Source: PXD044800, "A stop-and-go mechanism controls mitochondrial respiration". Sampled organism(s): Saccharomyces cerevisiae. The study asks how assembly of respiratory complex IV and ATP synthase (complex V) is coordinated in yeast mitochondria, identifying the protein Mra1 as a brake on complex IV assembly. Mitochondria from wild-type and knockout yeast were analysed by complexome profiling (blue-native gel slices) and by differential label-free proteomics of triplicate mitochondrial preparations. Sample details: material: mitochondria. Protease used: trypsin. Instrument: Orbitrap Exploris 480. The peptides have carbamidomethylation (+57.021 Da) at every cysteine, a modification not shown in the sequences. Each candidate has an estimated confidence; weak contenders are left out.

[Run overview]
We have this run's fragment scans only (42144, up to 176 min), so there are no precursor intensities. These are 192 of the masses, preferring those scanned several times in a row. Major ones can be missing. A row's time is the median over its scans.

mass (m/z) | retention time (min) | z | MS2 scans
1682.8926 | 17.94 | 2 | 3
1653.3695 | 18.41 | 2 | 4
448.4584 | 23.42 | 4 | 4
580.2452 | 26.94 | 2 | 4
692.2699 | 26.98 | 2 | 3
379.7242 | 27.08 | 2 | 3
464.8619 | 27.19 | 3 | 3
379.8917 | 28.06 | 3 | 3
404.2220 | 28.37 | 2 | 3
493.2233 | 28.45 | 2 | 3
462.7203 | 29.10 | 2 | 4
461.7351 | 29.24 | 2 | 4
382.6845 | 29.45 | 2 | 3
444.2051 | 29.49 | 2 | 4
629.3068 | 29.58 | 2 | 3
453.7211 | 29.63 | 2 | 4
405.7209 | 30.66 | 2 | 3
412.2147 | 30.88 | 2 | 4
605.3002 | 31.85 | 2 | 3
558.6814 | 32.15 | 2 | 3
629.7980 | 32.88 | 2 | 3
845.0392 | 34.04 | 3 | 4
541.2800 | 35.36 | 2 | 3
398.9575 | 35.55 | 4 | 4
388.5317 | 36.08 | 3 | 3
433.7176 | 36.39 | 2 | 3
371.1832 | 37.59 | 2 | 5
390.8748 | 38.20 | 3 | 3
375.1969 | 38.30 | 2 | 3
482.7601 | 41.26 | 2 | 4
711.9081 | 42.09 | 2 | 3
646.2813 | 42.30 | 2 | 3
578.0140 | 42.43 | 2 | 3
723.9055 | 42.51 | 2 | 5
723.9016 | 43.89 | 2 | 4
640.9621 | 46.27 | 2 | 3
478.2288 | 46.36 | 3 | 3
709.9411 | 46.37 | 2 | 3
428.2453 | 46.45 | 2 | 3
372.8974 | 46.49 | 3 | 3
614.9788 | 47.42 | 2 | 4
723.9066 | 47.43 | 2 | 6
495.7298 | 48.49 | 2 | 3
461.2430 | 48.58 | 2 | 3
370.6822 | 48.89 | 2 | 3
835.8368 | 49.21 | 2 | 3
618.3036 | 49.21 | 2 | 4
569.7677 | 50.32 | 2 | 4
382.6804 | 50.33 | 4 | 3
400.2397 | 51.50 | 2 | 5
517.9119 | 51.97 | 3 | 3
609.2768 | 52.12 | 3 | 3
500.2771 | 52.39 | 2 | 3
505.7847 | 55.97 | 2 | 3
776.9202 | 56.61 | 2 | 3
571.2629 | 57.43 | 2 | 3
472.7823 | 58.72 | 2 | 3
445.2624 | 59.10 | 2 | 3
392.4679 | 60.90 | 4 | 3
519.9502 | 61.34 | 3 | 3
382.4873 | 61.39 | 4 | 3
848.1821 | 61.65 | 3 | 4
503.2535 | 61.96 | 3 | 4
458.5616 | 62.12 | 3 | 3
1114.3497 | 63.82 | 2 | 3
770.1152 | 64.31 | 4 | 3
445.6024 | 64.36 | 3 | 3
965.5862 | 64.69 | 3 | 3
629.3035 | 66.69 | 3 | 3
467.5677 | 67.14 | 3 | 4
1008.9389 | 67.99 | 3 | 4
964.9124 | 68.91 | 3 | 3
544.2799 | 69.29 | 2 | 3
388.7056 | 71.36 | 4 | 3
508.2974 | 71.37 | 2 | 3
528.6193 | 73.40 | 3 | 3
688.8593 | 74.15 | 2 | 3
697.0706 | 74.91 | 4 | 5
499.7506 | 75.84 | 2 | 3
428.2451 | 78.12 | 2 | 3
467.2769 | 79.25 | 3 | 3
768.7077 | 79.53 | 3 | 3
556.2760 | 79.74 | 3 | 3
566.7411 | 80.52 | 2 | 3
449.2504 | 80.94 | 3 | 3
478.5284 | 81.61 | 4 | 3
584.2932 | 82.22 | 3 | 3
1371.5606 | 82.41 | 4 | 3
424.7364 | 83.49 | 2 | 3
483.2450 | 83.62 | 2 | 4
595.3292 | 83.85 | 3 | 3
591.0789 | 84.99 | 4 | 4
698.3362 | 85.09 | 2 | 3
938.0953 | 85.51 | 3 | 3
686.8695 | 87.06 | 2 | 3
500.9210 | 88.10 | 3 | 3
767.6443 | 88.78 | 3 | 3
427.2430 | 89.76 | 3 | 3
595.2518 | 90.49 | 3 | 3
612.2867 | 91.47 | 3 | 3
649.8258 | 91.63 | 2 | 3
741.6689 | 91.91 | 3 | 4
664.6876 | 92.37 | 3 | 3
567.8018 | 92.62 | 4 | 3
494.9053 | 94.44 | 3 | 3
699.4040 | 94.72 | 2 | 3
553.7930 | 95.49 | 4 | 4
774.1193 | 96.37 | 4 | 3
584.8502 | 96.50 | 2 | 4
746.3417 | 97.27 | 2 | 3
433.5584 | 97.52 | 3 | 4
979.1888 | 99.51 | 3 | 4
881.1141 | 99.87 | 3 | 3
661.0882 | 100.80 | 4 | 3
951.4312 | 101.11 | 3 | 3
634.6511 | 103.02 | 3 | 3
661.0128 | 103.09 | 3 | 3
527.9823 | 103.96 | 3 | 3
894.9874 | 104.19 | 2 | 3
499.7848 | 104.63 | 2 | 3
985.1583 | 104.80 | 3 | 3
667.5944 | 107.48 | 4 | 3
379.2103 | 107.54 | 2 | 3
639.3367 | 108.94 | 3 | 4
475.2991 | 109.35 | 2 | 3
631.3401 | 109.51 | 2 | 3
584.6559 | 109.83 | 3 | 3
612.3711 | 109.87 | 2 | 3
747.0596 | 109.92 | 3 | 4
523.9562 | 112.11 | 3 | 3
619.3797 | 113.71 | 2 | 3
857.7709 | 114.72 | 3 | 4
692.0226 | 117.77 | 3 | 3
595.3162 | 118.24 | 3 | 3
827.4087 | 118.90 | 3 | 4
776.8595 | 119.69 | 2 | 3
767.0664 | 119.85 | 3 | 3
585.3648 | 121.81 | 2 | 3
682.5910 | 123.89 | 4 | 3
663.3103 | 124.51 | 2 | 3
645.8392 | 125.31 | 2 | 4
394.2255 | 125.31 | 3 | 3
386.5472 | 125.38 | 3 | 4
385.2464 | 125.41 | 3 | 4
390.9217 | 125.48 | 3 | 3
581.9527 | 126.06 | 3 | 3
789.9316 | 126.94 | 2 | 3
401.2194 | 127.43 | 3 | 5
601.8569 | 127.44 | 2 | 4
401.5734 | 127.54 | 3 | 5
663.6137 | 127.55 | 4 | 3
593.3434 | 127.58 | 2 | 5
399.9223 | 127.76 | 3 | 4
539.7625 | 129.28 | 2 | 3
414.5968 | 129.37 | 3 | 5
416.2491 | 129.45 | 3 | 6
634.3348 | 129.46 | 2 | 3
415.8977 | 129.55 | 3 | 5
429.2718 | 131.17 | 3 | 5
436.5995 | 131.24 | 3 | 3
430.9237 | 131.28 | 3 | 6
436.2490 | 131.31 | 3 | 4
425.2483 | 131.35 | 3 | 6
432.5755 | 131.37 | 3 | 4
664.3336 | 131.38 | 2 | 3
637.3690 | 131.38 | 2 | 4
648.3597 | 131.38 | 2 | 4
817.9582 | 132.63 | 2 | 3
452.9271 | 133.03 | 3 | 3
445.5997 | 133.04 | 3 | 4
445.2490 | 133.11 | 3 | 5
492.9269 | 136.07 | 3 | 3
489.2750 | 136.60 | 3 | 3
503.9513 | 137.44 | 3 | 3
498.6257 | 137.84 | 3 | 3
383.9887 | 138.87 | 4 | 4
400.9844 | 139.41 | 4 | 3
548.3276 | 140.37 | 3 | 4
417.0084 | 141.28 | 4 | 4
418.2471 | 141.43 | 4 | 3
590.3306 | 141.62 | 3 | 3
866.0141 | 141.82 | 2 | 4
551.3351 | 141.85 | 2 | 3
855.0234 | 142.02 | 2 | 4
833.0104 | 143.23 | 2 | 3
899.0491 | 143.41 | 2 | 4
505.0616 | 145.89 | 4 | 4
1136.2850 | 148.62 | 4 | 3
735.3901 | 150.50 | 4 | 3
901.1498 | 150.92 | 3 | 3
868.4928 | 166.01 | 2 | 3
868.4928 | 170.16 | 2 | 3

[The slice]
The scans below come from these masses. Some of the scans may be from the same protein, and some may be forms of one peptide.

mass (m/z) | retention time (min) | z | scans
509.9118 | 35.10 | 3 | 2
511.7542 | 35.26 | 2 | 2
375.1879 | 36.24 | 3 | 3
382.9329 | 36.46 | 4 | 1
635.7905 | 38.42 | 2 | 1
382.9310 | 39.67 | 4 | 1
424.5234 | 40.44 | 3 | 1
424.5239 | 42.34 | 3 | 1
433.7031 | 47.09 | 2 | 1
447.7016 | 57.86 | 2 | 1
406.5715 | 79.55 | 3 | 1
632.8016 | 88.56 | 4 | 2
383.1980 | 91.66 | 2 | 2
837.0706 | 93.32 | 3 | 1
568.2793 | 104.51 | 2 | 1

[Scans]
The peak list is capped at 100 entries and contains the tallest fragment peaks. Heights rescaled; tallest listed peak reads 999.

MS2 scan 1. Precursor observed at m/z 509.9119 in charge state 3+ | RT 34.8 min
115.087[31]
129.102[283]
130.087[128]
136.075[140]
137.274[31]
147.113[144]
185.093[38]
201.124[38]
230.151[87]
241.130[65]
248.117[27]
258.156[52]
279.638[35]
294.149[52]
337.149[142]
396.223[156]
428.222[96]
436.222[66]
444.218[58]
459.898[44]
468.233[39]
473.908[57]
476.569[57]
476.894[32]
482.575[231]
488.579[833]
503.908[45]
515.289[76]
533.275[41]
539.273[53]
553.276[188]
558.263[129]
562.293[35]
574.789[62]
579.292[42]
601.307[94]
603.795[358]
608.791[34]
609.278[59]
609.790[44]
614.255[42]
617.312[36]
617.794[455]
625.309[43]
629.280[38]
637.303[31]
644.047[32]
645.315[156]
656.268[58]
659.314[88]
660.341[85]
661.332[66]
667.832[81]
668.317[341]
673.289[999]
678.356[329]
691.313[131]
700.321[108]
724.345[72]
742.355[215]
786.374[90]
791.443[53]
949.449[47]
Fragment ions:
  147.113 y(1) +K
  294.149 y(2) +M[Oxidation]
  579.292 y(4) +RE
  742.355 y(5) +Y
  428.222 y(6)++ +L
  258.156 b(2) +TR
  444.218 b(4) +EG
  558.263 b(5) +N
  279.638 b(5)++
  673.289 b(6) +D
  337.149 b(6)++
  786.374 b(7) +L
  949.449 b(8) +Y
  553.276 b(9)++ +R
  617.794 b(10)++ +E
  691.313 b(11)++ +M[Oxidation]
  129.102 y(1)-H2O
  130.087 y(1)-NH3
  230.151 y(2)-CH4SO
  678.356 y(5)-CH4SO
  724.345 y(5)-H2O
  791.443 y(6)-CH4SO
  396.223 y(6)-CH4SO++
  241.130 b(2)-NH3
  656.268 b(6)-NH3
  608.791 b(10)-H2O++
  609.278 b(10)-NH3++
  488.579 parent-CH4SO+++
  503.908 parent-H2O+++
  136.075 Imm-Y
Candidates:
#1 TREGNDLYREM[Oxidation]K (confidence 99%)

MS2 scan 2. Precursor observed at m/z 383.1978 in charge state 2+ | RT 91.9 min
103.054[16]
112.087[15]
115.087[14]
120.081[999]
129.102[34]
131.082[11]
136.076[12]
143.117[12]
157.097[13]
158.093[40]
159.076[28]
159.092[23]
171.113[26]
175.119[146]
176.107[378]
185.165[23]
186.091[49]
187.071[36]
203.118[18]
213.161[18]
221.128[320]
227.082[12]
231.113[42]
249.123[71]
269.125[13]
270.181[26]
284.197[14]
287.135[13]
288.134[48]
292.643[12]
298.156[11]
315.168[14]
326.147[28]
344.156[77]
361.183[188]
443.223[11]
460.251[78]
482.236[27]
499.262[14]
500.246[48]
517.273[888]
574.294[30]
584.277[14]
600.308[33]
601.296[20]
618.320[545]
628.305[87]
Fragment ions:
  175.119 y(1) +R
  361.183 y(3) +GE
  460.251 y(4) +V
  517.273 y(5) +G
  618.320 y(6) +T
  249.123 b(2) +FT
  158.093 y(1)-NH3
  287.135 y(2)-NH3
  344.156 y(3)-NH3
  443.223 y(4)-NH3
  499.262 y(5)-H2O
  500.246 y(5)-NH3
  600.308 y(6)-H2O
  601.296 y(6)-NH3
  231.113 b(2)-H2O
  288.134 b(3)-H2O
  221.128 a(2)
  129.102 internal-GV-CO
  131.082 internal-TG-CO
  157.097 internal-GV
  159.076 internal-TG
  187.071 internal-GE
  315.168 internal-TGVG
  112.087 Imm-R-NH3
  120.081 Imm-F
Candidates:
#1 FTGVGER (confidence 99%)

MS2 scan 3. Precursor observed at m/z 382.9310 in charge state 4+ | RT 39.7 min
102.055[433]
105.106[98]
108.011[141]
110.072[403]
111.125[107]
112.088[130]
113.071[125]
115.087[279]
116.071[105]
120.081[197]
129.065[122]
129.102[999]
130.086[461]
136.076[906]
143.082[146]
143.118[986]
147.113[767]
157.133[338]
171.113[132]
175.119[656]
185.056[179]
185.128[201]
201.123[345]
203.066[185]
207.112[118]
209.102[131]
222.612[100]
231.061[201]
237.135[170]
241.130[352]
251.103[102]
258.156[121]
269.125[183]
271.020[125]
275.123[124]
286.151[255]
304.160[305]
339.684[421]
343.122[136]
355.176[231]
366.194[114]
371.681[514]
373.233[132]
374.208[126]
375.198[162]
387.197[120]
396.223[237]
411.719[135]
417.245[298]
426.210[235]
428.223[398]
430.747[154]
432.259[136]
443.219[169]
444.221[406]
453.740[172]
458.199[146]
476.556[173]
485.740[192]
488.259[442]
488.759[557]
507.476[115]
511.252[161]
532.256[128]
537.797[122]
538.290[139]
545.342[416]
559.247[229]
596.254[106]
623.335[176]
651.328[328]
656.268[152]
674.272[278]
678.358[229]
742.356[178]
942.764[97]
Compared with scan 1, the neutral mass is about 0.98 Da heavier. Recurring here: that scan's b(2), b(4), y(1), y(5) and y(6)++. Moved by the same mass: that scan's b(5) to 559.247, b(6) to 674.272.
Fragment ions:
  147.113 y(1) +K
  742.356 y(5)
  371.681 y(5)++
  428.223 y(6)++ +L
  485.740 y(7)++ +D
  476.556 y(11)+++
  258.156 b(2) +TR
  387.197 b(3) +E
  444.221 b(4) +G
  222.612 b(4)++
  559.247 b(5) +N[Deamidated]
  674.272 b(6) +D
  129.102 y(1)-H2O
  130.086 y(1)-NH3
  678.358 y(5)-CH4SO
  339.684 y(5)-CH4SO++
  396.223 y(6)-CH4SO++
  453.740 y(7)-CH4SO++
  241.130 b(2)-NH3
  426.210 b(4)-H2O
  656.268 b(6)-H2O
  458.199 internal-REGN[Deamidated]
  102.055 Imm-E
  112.088 Imm-R-NH3
  136.076 Imm-Y
Candidates:
#1 TREGN[Deamidated]DLYREM[Oxidation]K (confidence 98%)

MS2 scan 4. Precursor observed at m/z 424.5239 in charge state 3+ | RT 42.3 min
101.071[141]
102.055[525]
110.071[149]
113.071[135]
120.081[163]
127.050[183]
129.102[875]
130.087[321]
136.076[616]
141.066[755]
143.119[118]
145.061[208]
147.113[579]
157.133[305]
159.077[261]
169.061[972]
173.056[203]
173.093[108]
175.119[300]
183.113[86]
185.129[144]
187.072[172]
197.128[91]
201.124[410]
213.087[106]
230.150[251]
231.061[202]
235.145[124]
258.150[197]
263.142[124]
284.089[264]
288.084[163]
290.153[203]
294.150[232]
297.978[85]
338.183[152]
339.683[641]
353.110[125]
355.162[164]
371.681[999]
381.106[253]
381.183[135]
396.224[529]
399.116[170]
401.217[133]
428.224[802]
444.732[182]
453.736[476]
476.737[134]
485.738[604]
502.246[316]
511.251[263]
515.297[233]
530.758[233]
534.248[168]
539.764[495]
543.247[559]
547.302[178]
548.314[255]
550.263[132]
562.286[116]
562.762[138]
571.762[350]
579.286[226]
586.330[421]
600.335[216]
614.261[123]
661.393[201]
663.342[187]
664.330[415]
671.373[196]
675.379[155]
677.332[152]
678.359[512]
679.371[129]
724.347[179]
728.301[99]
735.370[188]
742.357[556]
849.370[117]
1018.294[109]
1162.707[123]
Compared with scan 3, this peptide measures about 257.15 Da lighter. Shared peaks include that scan's y(1), y(5), y(5)++, y(6)++ and y(7)++. Moved by the same mass: that scan's b(4) to 187.072 (b(2) here).
Fragment ions:
  147.113 y(1) +K
  294.150 y(2) +M[Oxidation]
  579.286 y(4) +RE
  290.153 y(4)++
  742.357 y(5) +Y
  371.681 y(5)++
  428.224 y(6)++ +L
  485.738 y(7)++ +D
  543.247 y(8)++ +N[Deamidated]
  571.762 y(9)++ +G
  187.072 b(2) +EG
  849.370 b(7)
  129.102 y(1)-H2O
  130.087 y(1)-NH3
  230.150 y(2)-CH4SO
  515.297 y(4)-CH4SO
  258.150 y(4)-CH4SO++
  678.359 y(5)-CH4SO
  724.347 y(5)-H2O
  339.683 y(5)-CH4SO++
  396.224 y(6)-CH4SO++
  453.736 y(7)-CH4SO++
  476.737 y(7)-H2O++
  511.251 y(8)-CH4SO++
  534.248 y(8)-H2O++
  539.764 y(9)-CH4SO++
  562.762 y(9)-H2O++
  169.061 b(2)-H2O
  284.089 b(3)-H2O
  399.116 b(4)-H2O
  102.055 a(1)
  159.077 a(2)
  288.084 internal-GN[Deamidated]D
  136.076 Imm-Y
Candidates:
#1 EGN[Deamidated]DLYREM[Oxidation]K (confidence 99%)

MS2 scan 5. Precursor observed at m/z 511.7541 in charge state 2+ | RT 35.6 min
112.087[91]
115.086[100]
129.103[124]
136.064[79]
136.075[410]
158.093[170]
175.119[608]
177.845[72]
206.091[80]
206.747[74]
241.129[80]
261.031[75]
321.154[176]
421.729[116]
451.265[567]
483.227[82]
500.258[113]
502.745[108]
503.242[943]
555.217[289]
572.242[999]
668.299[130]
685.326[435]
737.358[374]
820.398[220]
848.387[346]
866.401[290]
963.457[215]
Fragment ions:
  175.119 y(1) +R
  451.265 y(3) +LY
  737.358 y(6) +GND
  866.401 y(7) +E
  572.242 b(5)
  685.326 b(6) +L
  848.387 b(7) +Y
  158.093 y(1)-NH3
  321.154 y(2)-NH3
  555.217 b(5)-NH3
  668.299 b(6)-NH3
  820.398 a(7)
  502.745 parent-H2O++
  503.242 parent-NH3++
  112.087 Imm-R-NH3
  136.075 Imm-Y
Candidates:
#1 REGNDLYR (confidence 99%)

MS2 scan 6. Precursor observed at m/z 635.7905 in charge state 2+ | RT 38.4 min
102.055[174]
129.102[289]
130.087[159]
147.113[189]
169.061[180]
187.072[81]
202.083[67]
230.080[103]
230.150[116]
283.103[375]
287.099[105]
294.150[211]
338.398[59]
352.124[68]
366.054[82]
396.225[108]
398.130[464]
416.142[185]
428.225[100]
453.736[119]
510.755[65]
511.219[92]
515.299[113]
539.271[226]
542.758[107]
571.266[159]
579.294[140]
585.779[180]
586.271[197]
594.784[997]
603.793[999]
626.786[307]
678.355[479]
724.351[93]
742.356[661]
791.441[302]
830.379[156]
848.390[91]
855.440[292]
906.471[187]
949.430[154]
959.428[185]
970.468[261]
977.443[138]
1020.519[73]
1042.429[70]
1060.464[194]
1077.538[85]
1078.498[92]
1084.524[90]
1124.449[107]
Compared with scan 4, this peptide measures about 0.98 Da lighter. The peaks in common include that scan's b(2), y(1), y(2), y(4), y(5) and y(6)++. Moved by the same mass, divided by the ion's charge: that scan's b(7) to 848.390, y(8)++ to 542.758, y(9)++ to 571.266.
Fragment ions:
  147.113 y(1) +K
  294.150 y(2) +M[Oxidation]
  579.294 y(4) +RE
  742.356 y(5) +Y
  855.440 y(6) +L
  428.225 y(6)++
  970.468 y(7) +D
  1084.524 y(8) +N
  542.758 y(8)++
  571.266 y(9)++ +G
  187.072 b(2) +EG
  416.142 b(4) +ND
  848.390 b(7) +LYR
  977.443 b(8) +E
  129.102 y(1)-H2O
  130.087 y(1)-NH3
  230.150 y(2)-CH4SO
  678.355 y(5)-CH4SO
  724.351 y(5)-H2O
  791.441 y(6)-CH4SO
  396.225 y(6)-CH4SO++
  906.471 y(7)-CH4SO
  1020.519 y(8)-CH4SO
  1077.538 y(9)-CH4SO
  539.271 y(9)-CH4SO++
  169.061 b(2)-H2O
  283.103 b(3)-H2O
  398.130 b(4)-H2O
  511.219 b(5)-H2O
  830.379 b(7)-H2O
  959.428 b(8)-H2O
  102.055 a(1)
  603.793 parent-CH4SO++
  626.786 parent-H2O++
  287.099 internal-GND
Candidates:
#1 EGNDLYREM[Oxidation]K (confidence 99%)

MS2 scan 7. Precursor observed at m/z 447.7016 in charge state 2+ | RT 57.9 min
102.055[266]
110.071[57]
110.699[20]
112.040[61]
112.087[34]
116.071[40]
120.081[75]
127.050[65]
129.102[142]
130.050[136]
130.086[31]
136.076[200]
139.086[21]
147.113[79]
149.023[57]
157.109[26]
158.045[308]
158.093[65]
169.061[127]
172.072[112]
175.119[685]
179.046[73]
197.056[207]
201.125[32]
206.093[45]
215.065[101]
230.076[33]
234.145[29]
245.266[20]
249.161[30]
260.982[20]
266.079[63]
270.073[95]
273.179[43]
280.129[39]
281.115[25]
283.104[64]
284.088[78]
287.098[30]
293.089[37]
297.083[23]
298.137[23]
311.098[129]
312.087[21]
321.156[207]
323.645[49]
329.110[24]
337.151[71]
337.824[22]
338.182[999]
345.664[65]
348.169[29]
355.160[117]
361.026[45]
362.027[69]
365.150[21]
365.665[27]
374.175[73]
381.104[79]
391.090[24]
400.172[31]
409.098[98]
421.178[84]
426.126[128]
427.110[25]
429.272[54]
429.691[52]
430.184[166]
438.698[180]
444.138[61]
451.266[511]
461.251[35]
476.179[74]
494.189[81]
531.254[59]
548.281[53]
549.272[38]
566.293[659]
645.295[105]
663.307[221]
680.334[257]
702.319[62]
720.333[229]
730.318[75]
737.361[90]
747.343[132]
Against scan 5, this peptide measures about 128.11 Da lighter. Shared peaks include that scan's y(1), y(3) and y(6). Shifted by that mass: scan 5's b(5) to 444.138 (b(4) here).
Fragment ions:
  175.119 y(1) +R
  338.182 y(2) +Y
  451.266 y(3) +L
  566.293 y(4) +D
  680.334 y(5) +N
  737.361 y(6) +G
  158.045 b(1) +[Formyl]-E
  215.065 b(2) +G
  329.110 b(3) +N
  444.138 b(4) +D
  157.109 y(1)-H2O
  158.093 y(1)-NH3
  321.156 y(2)-NH3
  548.281 y(4)-H2O
  549.272 y(4)-NH3
  663.307 y(5)-NH3
  720.333 y(6)-NH3
  197.056 b(2)-H2O
  311.098 b(3)-H2O
  312.087 b(3)-NH3
  426.126 b(4)-H2O
  427.110 b(4)-NH3
  130.050 a(1)
  438.698 parent-H2O++
  172.072 internal-GN
  230.076 internal-ND
  287.098 internal-GND
  102.055 Imm-E
  112.087 Imm-R-NH3
  136.076 Imm-Y
Candidates:
#1 [Formyl]-EGNDLYR (confidence 90%)

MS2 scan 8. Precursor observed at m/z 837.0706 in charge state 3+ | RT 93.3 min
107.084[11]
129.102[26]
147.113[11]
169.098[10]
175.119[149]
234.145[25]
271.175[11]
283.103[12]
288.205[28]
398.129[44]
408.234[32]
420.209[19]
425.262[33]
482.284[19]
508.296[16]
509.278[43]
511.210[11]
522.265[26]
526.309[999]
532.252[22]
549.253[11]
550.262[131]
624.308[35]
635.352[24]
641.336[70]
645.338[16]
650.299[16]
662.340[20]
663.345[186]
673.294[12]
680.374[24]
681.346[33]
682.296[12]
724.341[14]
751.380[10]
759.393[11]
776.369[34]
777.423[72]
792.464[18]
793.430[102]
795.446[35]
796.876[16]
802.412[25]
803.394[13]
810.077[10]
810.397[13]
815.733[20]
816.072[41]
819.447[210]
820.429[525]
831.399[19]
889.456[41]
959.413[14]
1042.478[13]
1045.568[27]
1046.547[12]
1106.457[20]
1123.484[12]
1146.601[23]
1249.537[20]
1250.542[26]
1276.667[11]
Fragment ions:
  147.113 y(1) +K
  234.145 y(2) +S
  420.209 y(4) +GE
  549.253 y(5) +E
  662.340 y(6) +L
  776.369 y(7) +N
  889.456 y(8) +I
  1045.568 y(10) +GV
  1146.601 y(11) +T
  283.103 b(3) +[Glu->pyro-Glu]-EGN
  398.129 b(4) +D
  511.210 b(5) +L
  959.413 b(8) +YRE
  1106.457 b(9) +M[Oxidation]
  682.296 b(11)++ +KE
  129.102 y(1)-H2O
  673.294 b(11)-H2O++
  815.733 parent-CH4SO+++
  831.399 parent-NH3+++
  816.072 parent-CH4SO+++ M+1
Candidates:
#1 [Glu->pyro-Glu]-EGNDLYREM[Oxidation]KETGVINLEGESK (confidence 35%)

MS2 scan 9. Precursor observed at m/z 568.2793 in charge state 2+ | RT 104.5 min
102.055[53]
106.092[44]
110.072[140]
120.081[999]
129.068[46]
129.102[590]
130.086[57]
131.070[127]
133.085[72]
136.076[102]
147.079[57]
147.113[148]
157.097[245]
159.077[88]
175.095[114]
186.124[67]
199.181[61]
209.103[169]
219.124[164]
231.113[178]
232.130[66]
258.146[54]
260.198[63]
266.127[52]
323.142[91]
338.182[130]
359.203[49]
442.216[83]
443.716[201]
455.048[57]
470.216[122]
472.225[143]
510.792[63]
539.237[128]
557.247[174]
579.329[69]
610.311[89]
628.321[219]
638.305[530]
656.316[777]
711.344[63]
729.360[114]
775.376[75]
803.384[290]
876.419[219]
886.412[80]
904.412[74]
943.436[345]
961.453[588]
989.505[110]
Fragment ions:
  232.130 y(3) +GVG
  209.103 b(2) +AH
  266.127 b(3) +G
  470.216 b(5) +GF
  557.247 b(6) +S
  656.316 b(7) +V
  803.384 b(8) +F
  961.453 b(10) +TG
  157.097 y(2)-H2O
  539.237 b(6)-H2O
  638.305 b(7)-H2O
  886.412 b(9)-H2O
  443.716 b(9)-H2O++
  943.436 b(10)-H2O
  472.225 b(10)-H2O++
  628.321 a(7)
  159.077 internal-TG
  258.146 internal-TGV
  110.072 Imm-H
  120.081 Imm-F
Candidates:
#1 AHGGFSVFTGVG (confidence 99%)

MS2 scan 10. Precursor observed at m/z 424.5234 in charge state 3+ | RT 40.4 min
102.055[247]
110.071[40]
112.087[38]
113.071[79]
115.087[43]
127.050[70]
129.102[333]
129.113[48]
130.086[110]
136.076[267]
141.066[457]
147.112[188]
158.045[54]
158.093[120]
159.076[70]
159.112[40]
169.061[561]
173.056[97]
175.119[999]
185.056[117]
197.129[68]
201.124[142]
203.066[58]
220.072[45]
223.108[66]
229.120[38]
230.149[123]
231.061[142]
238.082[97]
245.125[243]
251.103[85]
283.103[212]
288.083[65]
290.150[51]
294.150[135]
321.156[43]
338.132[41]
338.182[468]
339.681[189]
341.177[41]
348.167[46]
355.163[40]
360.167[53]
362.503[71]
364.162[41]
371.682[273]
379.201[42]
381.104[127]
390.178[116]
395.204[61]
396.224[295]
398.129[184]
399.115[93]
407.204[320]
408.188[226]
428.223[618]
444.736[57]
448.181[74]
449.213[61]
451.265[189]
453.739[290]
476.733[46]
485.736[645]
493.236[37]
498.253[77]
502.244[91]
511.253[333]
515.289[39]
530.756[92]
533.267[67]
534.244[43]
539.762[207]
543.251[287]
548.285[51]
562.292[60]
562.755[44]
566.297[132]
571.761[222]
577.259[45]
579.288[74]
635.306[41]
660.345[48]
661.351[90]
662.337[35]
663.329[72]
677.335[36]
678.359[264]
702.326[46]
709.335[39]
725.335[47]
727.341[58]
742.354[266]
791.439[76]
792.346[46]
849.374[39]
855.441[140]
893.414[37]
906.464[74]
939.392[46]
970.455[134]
The same precursor as scan 4, but 2 min earlier. Recurring here: scan 4's y(4), y(4)++, y(5), y(5)++, y(6)++, y(7)++, y(8)++ and y(9)++.
Fragment ions:
  147.112 y(1) +K
  294.150 y(2) +M[Oxidation]
  579.288 y(4) +RE
  290.150 y(4)++
  742.354 y(5) +Y
  371.682 y(5)++
  855.441 y(6) +L
  428.223 y(6)++
  485.736 y(7)++ +D
  543.251 y(8)++ +N[Deamidated]
  362.503 y(8)+++
  571.761 y(9)++ +G
  849.374 b(7)
  129.102 y(1)-H2O
  130.086 y(1)-NH3
  230.149 y(2)-CH4SO
  678.359 y(5)-CH4SO
  725.335 y(5)-NH3
  339.681 y(5)-CH4SO++
  791.439 y(6)-CH4SO
  396.224 y(6)-CH4SO++
  906.464 y(7)-CH4SO
  453.739 y(7)-CH4SO++
  476.733 y(7)-H2O++
  511.253 y(8)-CH4SO++
  534.244 y(8)-H2O++
  539.762 y(9)-CH4SO++
  562.755 y(9)-H2O++
  169.061 b(2)-H2O
  399.115 b(4)-H2O
  102.055 a(1)
  159.076 a(2)
  288.083 internal-GN[Deamidated]D
  449.213 internal-YRE
  548.285 internal-DLYR
  112.087 Imm-R-NH3
  129.113 Imm-R
  136.076 Imm-Y
Candidates:
#1 EGN[Deamidated]DLYREM[Oxidation]K (confidence 99%)

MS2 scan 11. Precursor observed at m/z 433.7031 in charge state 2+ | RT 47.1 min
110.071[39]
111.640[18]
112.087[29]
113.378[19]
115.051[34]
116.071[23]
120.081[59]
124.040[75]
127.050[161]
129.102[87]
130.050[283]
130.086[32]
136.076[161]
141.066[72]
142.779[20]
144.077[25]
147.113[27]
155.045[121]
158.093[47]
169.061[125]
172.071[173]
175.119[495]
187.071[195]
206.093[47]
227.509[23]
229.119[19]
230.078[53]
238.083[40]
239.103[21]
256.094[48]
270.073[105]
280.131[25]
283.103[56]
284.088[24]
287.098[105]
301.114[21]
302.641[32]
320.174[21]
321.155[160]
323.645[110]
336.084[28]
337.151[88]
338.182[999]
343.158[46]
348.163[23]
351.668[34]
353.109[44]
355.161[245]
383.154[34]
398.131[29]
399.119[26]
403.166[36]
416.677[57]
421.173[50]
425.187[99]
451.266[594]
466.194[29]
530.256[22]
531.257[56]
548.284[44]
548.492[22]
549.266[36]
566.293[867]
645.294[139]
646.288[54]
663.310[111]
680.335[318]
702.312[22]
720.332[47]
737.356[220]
Relative to scan 7, this peptide measures about 28.00 Da lighter. The peaks in common include scan 7's y(1), y(2), y(3), y(4), y(5) and y(6). Moved by the same mass: that scan's b(2) to 187.071, b(3) to 301.114.
Fragment ions:
  175.119 y(1) +R
  338.182 y(2) +Y
  451.266 y(3) +L
  566.293 y(4) +D
  680.335 y(5) +N
  737.356 y(6) +G
  187.071 b(2) +EG
  301.114 b(3) +N
  158.093 y(1)-NH3
  320.174 y(2)-H2O
  321.155 y(2)-NH3
  548.284 y(4)-H2O
  549.266 y(4)-NH3
  663.310 y(5)-NH3
  720.332 y(6)-NH3
  169.061 b(2)-H2O
  283.103 b(3)-H2O
  284.088 b(3)-NH3
  398.131 b(4)-H2O
  425.187 parent-NH3++
  144.077 internal-GN-CO
  172.071 internal-GN
  229.119 internal-DL
  230.078 internal-ND
  287.098 internal-GND
  343.158 internal-NDL
  112.087 Imm-R-NH3
  136.076 Imm-Y
Candidates:
#1 EGNDLYR (confidence 99%)

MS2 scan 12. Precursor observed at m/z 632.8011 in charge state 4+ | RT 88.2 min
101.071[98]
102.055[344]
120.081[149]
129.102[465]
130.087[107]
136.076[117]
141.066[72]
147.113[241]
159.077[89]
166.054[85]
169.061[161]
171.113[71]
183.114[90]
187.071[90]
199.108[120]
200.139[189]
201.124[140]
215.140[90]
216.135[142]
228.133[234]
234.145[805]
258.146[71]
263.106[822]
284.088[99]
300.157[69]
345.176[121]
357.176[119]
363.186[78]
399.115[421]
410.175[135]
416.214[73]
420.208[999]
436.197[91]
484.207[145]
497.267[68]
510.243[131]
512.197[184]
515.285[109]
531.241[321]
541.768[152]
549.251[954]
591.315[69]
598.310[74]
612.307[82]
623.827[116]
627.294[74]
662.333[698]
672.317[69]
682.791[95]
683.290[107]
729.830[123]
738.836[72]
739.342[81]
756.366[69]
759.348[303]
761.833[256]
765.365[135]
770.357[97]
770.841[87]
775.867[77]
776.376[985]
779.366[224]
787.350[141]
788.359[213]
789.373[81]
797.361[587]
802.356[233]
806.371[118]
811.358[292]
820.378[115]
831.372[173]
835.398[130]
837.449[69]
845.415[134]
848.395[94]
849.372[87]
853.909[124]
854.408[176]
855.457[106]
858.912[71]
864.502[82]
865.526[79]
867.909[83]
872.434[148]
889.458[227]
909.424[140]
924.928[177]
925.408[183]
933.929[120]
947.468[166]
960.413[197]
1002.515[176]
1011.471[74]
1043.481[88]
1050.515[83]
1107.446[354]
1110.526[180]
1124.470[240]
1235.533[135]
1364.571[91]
Relative to scan 4, the neutral mass is about 1256.63 Da heavier. Recurring here: scan 4's b(2), b(7) and y(1).
Fragment ions:
  147.113 y(1) +K
  234.145 y(2) +S
  363.186 y(3) +E
  420.208 y(4) +G
  549.251 y(5) +E
  662.333 y(6) +L
  776.376 y(7) +N
  889.458 y(8) +I
  187.071 b(2) +EG
  849.372 b(7)
  933.929 b(16)++
  129.102 y(1)-H2O
  130.087 y(1)-NH3
  216.135 y(2)-H2O
  345.176 y(3)-H2O
  531.241 y(5)-H2O
  759.348 y(7)-NH3
  872.434 y(8)-NH3
  169.061 b(2)-H2O
  284.088 b(3)-H2O
  399.115 b(4)-H2O
  512.197 b(5)-H2O
  960.413 b(8)-H2O
  1107.446 b(9)-H2O
  1235.533 b(10)-H2O
  1364.571 b(11)-H2O
  682.791 b(11)-H2O++
  683.290 b(11)-NH3++
  761.833 b(13)-H2O++
  811.358 b(14)-H2O++
  867.909 b(15)-H2O++
  924.928 b(16)-H2O++
  925.408 b(16)-NH3++
  102.055 a(1)
  159.077 a(2)
  200.139 internal-IN-CO
  228.133 internal-IN
  258.146 internal-KE
  300.157 internal-LEG
  357.176 internal-NLE
  416.214 internal-KETG
  136.076 Imm-Y
Candidates:
#1 EGN[Deamidated]DLYREM[Oxidation]KETGVINLEGESK (confidence 98%)

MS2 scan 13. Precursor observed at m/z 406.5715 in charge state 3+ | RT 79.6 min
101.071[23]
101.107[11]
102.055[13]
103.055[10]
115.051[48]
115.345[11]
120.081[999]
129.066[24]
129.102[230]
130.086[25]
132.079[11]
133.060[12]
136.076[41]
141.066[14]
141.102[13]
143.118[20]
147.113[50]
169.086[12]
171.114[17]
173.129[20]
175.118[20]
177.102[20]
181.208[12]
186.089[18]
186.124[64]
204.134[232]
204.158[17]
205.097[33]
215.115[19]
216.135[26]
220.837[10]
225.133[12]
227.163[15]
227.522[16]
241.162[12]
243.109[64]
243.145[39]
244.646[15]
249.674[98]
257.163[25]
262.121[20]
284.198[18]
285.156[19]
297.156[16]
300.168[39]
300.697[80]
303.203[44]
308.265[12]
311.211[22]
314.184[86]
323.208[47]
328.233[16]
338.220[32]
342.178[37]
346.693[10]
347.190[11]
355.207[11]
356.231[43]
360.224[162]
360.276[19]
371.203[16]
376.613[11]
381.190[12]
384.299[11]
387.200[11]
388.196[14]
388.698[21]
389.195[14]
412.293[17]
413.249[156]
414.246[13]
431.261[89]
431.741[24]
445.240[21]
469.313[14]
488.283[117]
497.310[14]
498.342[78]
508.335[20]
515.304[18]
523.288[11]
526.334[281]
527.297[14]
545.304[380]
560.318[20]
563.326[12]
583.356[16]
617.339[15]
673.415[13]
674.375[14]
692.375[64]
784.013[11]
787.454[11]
Fragment ions:
  147.113 y(1) +K
  204.134 y(2) +G
  303.203 y(3) +V
  360.224 y(4) +G
  431.261 y(5) +A
  216.135 y(5)++
  488.283 y(6) +G
  244.646 y(6)++
  545.304 y(7) +G
  692.375 y(8) +F
  346.693 y(8)++
  431.741 y(10)++ +GL
  115.051 b(2) +GG
  243.145 b(3) +K
  356.231 b(4) +I
  413.249 b(5) +G
  526.334 b(6) +L
  673.415 b(7) +F
  787.454 b(9) +GG
  129.102 y(1)-H2O
  130.086 y(1)-NH3
  186.124 y(2)-H2O
  225.133 b(3)-H2O
  338.220 b(4)-H2O
  527.297 b(13)-H2O++
  328.233 a(4)
  498.342 a(6)
  101.071 internal-GA-CO
  129.066 internal-GA
  143.118 internal-IG-CO
  171.114 internal-IG
  177.102 internal-FG-CO
  186.089 internal-GGA
  205.097 internal-FG
  243.109 internal-GGAG
  262.121 internal-FGG
  284.198 internal-IGL
  285.156 internal-GAGV
  412.293 internal-KIGL
  101.107 Imm-K
  120.081 Imm-F
Candidates:
#1 GGKIGLFGGAGVGK (confidence 99%)

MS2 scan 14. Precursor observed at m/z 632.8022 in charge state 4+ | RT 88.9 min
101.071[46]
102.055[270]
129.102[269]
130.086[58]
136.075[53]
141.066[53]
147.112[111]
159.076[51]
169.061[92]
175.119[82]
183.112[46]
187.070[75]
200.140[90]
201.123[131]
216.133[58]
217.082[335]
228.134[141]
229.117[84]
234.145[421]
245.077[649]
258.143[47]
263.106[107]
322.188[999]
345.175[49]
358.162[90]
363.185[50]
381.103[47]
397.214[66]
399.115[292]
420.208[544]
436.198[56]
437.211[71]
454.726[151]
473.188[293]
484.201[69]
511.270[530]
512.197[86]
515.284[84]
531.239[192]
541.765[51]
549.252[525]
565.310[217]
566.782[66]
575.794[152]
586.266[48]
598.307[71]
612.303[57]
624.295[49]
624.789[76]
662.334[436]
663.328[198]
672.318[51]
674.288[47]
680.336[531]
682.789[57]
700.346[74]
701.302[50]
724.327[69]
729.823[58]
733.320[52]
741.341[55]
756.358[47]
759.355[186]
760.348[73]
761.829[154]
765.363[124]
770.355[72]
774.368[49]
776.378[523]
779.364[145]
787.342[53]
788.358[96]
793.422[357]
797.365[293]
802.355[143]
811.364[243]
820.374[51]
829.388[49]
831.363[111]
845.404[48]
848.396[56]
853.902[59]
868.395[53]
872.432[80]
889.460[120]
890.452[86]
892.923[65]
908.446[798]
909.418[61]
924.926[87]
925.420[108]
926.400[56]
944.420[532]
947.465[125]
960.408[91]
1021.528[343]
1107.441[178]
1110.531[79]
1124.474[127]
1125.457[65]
Same precursor as scan 12. Shared peaks include scan 12's y(1), y(2), y(3), y(4), y(5), y(6), y(7) and y(8).
Fragment ions:
  147.112 y(1) +K
  234.145 y(2) +S
  363.185 y(3) +E
  420.208 y(4) +G
  549.252 y(5) +E
  662.334 y(6) +L
  776.378 y(7) +N
  889.460 y(8) +I
  187.070 b(2) +EG
  1125.457 b(9)
  820.374 b(14)++
  129.102 y(1)-H2O
  130.086 y(1)-NH3
  216.133 y(2)-H2O
  345.175 y(3)-H2O
  531.239 y(5)-H2O
  759.355 y(7)-NH3
  872.432 y(8)-NH3
  169.061 b(2)-H2O
  399.115 b(4)-H2O
  512.197 b(5)-H2O
  831.363 b(7)-H2O
  960.408 b(8)-H2O
  1107.441 b(9)-H2O
  682.789 b(11)-H2O++
  733.320 b(12)-H2O++
  761.829 b(13)-H2O++
  811.364 b(14)-H2O++
  868.395 b(15)-NH3++
  924.926 b(16)-H2O++
  925.420 b(16)-NH3++
  102.055 a(1)
  159.076 a(2)
  258.143 internal-TGV
  136.075 Imm-Y
Candidates:
#1 EGN[Deamidated]DLYREM[Oxidation]KETGVINLEGESK (confidence 85%)

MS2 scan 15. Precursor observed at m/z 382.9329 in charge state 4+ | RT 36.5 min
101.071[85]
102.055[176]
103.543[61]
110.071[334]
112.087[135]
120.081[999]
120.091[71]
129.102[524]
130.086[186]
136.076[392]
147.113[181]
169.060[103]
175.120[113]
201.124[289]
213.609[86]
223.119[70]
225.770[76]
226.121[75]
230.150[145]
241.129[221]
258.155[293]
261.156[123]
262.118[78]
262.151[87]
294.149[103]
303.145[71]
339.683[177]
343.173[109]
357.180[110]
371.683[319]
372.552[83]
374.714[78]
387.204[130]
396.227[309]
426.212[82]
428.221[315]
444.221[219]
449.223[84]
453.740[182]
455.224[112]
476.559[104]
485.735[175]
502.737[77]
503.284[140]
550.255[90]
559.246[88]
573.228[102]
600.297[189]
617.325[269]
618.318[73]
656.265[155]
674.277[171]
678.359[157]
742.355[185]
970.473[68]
Same precursor as scan 3, but 3 min earlier. Recurring here: that scan's b(5), b(6), y(1), y(5), y(5)++, y(6)++, y(7)++ and y(11)+++.
Fragment ions:
  147.113 y(1) +K
  294.149 y(2) +M[Oxidation]
  742.355 y(5) +YRE
  371.683 y(5)++
  428.221 y(6)++ +L
  970.473 y(7) +D
  485.735 y(7)++
  476.559 y(11)+++
  258.155 b(2) +TR
  387.204 b(3) +E
  444.221 b(4) +G
  559.246 b(5) +N[Deamidated]
  674.277 b(6) +D
  129.102 y(1)-H2O
  130.086 y(1)-NH3
  230.150 y(2)-CH4SO
  678.359 y(5)-CH4SO
  339.683 y(5)-CH4SO++
  396.227 y(6)-CH4SO++
  453.740 y(7)-CH4SO++
  241.129 b(2)-NH3
  426.212 b(4)-H2O
  213.609 b(4)-H2O++
  656.265 b(6)-H2O
  343.173 internal-REG
  102.055 Imm-E
  112.087 Imm-R-NH3
  136.076 Imm-Y
Candidates:
#1 TREGN[Deamidated]DLYREM[Oxidation]K (confidence 98%)

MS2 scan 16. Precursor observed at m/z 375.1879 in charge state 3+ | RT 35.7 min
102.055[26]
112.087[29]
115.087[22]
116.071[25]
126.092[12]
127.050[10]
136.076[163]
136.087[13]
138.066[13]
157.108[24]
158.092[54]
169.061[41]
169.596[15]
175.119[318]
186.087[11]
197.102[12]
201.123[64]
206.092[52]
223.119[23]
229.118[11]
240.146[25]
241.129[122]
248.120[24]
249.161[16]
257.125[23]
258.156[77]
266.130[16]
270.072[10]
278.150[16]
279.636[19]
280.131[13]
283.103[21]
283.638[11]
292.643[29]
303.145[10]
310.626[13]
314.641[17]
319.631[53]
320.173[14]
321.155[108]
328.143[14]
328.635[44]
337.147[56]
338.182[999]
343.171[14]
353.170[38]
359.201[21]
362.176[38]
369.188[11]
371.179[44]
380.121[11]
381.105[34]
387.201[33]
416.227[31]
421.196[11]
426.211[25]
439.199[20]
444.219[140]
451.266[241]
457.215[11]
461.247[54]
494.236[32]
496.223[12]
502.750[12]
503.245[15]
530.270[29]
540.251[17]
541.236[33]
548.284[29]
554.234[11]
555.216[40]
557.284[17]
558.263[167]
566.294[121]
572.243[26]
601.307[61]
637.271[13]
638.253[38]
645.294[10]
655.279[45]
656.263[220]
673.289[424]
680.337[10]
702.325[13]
Relative to scan 5, the neutral mass is about 101.05 Da heavier. Recurring here: that scan's y(1) and y(3). Shifted by that mass: scan 5's b(5) to 673.289 (b(6) here).
Fragment ions:
  175.119 y(1) +R
  338.182 y(2) +Y
  169.596 y(2)++
  451.266 y(3) +L
  566.294 y(4) +D
  680.337 y(5) +N
  258.156 b(2) +TR
  387.201 b(3) +E
  444.219 b(4) +G
  558.263 b(5) +N
  279.636 b(5)++
  673.289 b(6) +D
  337.147 b(6)++
  157.108 y(1)-H2O
  158.092 y(1)-NH3
  320.173 y(2)-H2O
  321.155 y(2)-NH3
  548.284 y(4)-H2O
  502.750 y(8)-H2O++
  503.245 y(8)-NH3++
  240.146 b(2)-H2O
  241.129 b(2)-NH3
  426.211 b(4)-H2O
  540.251 b(5)-H2O
  541.236 b(5)-NH3
  655.279 b(6)-H2O
  656.263 b(6)-NH3
  328.143 b(6)-H2O++
  328.635 b(6)-NH3++
  359.201 a(3)
  416.227 a(4)
  530.270 a(5)
  645.294 a(6)
  201.123 internal-DL-CO
  229.118 internal-DL
  343.171 internal-REG
  457.215 internal-REGN
  102.055 Imm-E
  112.087 Imm-R-NH3
  136.076 Imm-Y
Candidates:
#1 TREGNDLYR (confidence 99%)

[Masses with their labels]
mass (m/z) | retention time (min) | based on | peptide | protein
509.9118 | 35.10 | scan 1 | TREGNDLYREM[Oxidation]K | ATP2
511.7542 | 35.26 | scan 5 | REGNDLYR | ATP2
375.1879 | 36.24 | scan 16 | TREGNDLYR | ATP2
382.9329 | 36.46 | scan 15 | TREGN[Deamidated]DLYREM[Oxidation]K | ATP2
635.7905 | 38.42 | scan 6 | EGNDLYREM[Oxidation]K | ATP2
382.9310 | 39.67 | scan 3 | TREGN[Deamidated]DLYREM[Oxidation]K | ATP2
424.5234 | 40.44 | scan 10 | EGN[Deamidated]DLYREM[Oxidation]K | ATP2
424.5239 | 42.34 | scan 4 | EGN[Deamidated]DLYREM[Oxidation]K | ATP2
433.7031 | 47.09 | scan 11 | EGNDLYR | ATP2
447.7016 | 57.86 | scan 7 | [Formyl]-EGNDLYR | ATP2
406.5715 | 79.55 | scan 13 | GGKIGLFGGAGVGK | ATP2
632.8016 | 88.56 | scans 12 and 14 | EGN[Deamidated]DLYREM[Oxidation]KETGVINLEGESK | ATP2
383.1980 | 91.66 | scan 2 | FTGVGER | ATP2
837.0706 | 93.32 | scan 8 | [Glu->pyro-Glu]-EGNDLYREM[Oxidation]KETGVINLEGESK (only a guess) | ATP2, if the peptide is right
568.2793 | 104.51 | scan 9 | AHGGFSVFTGVG | ATP2

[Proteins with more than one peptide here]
- Scans 1, 2, 3, 4, 5, 6, 7, 9, 10, 11, 12, 13, 14, 15 and 16: 9 peptides of ATP synthase subunit beta, mitochondrial (ATP2, P00830). These scans cover residues 183-196 and 210-247 of its 511 residues. Scan 8 may belong here too.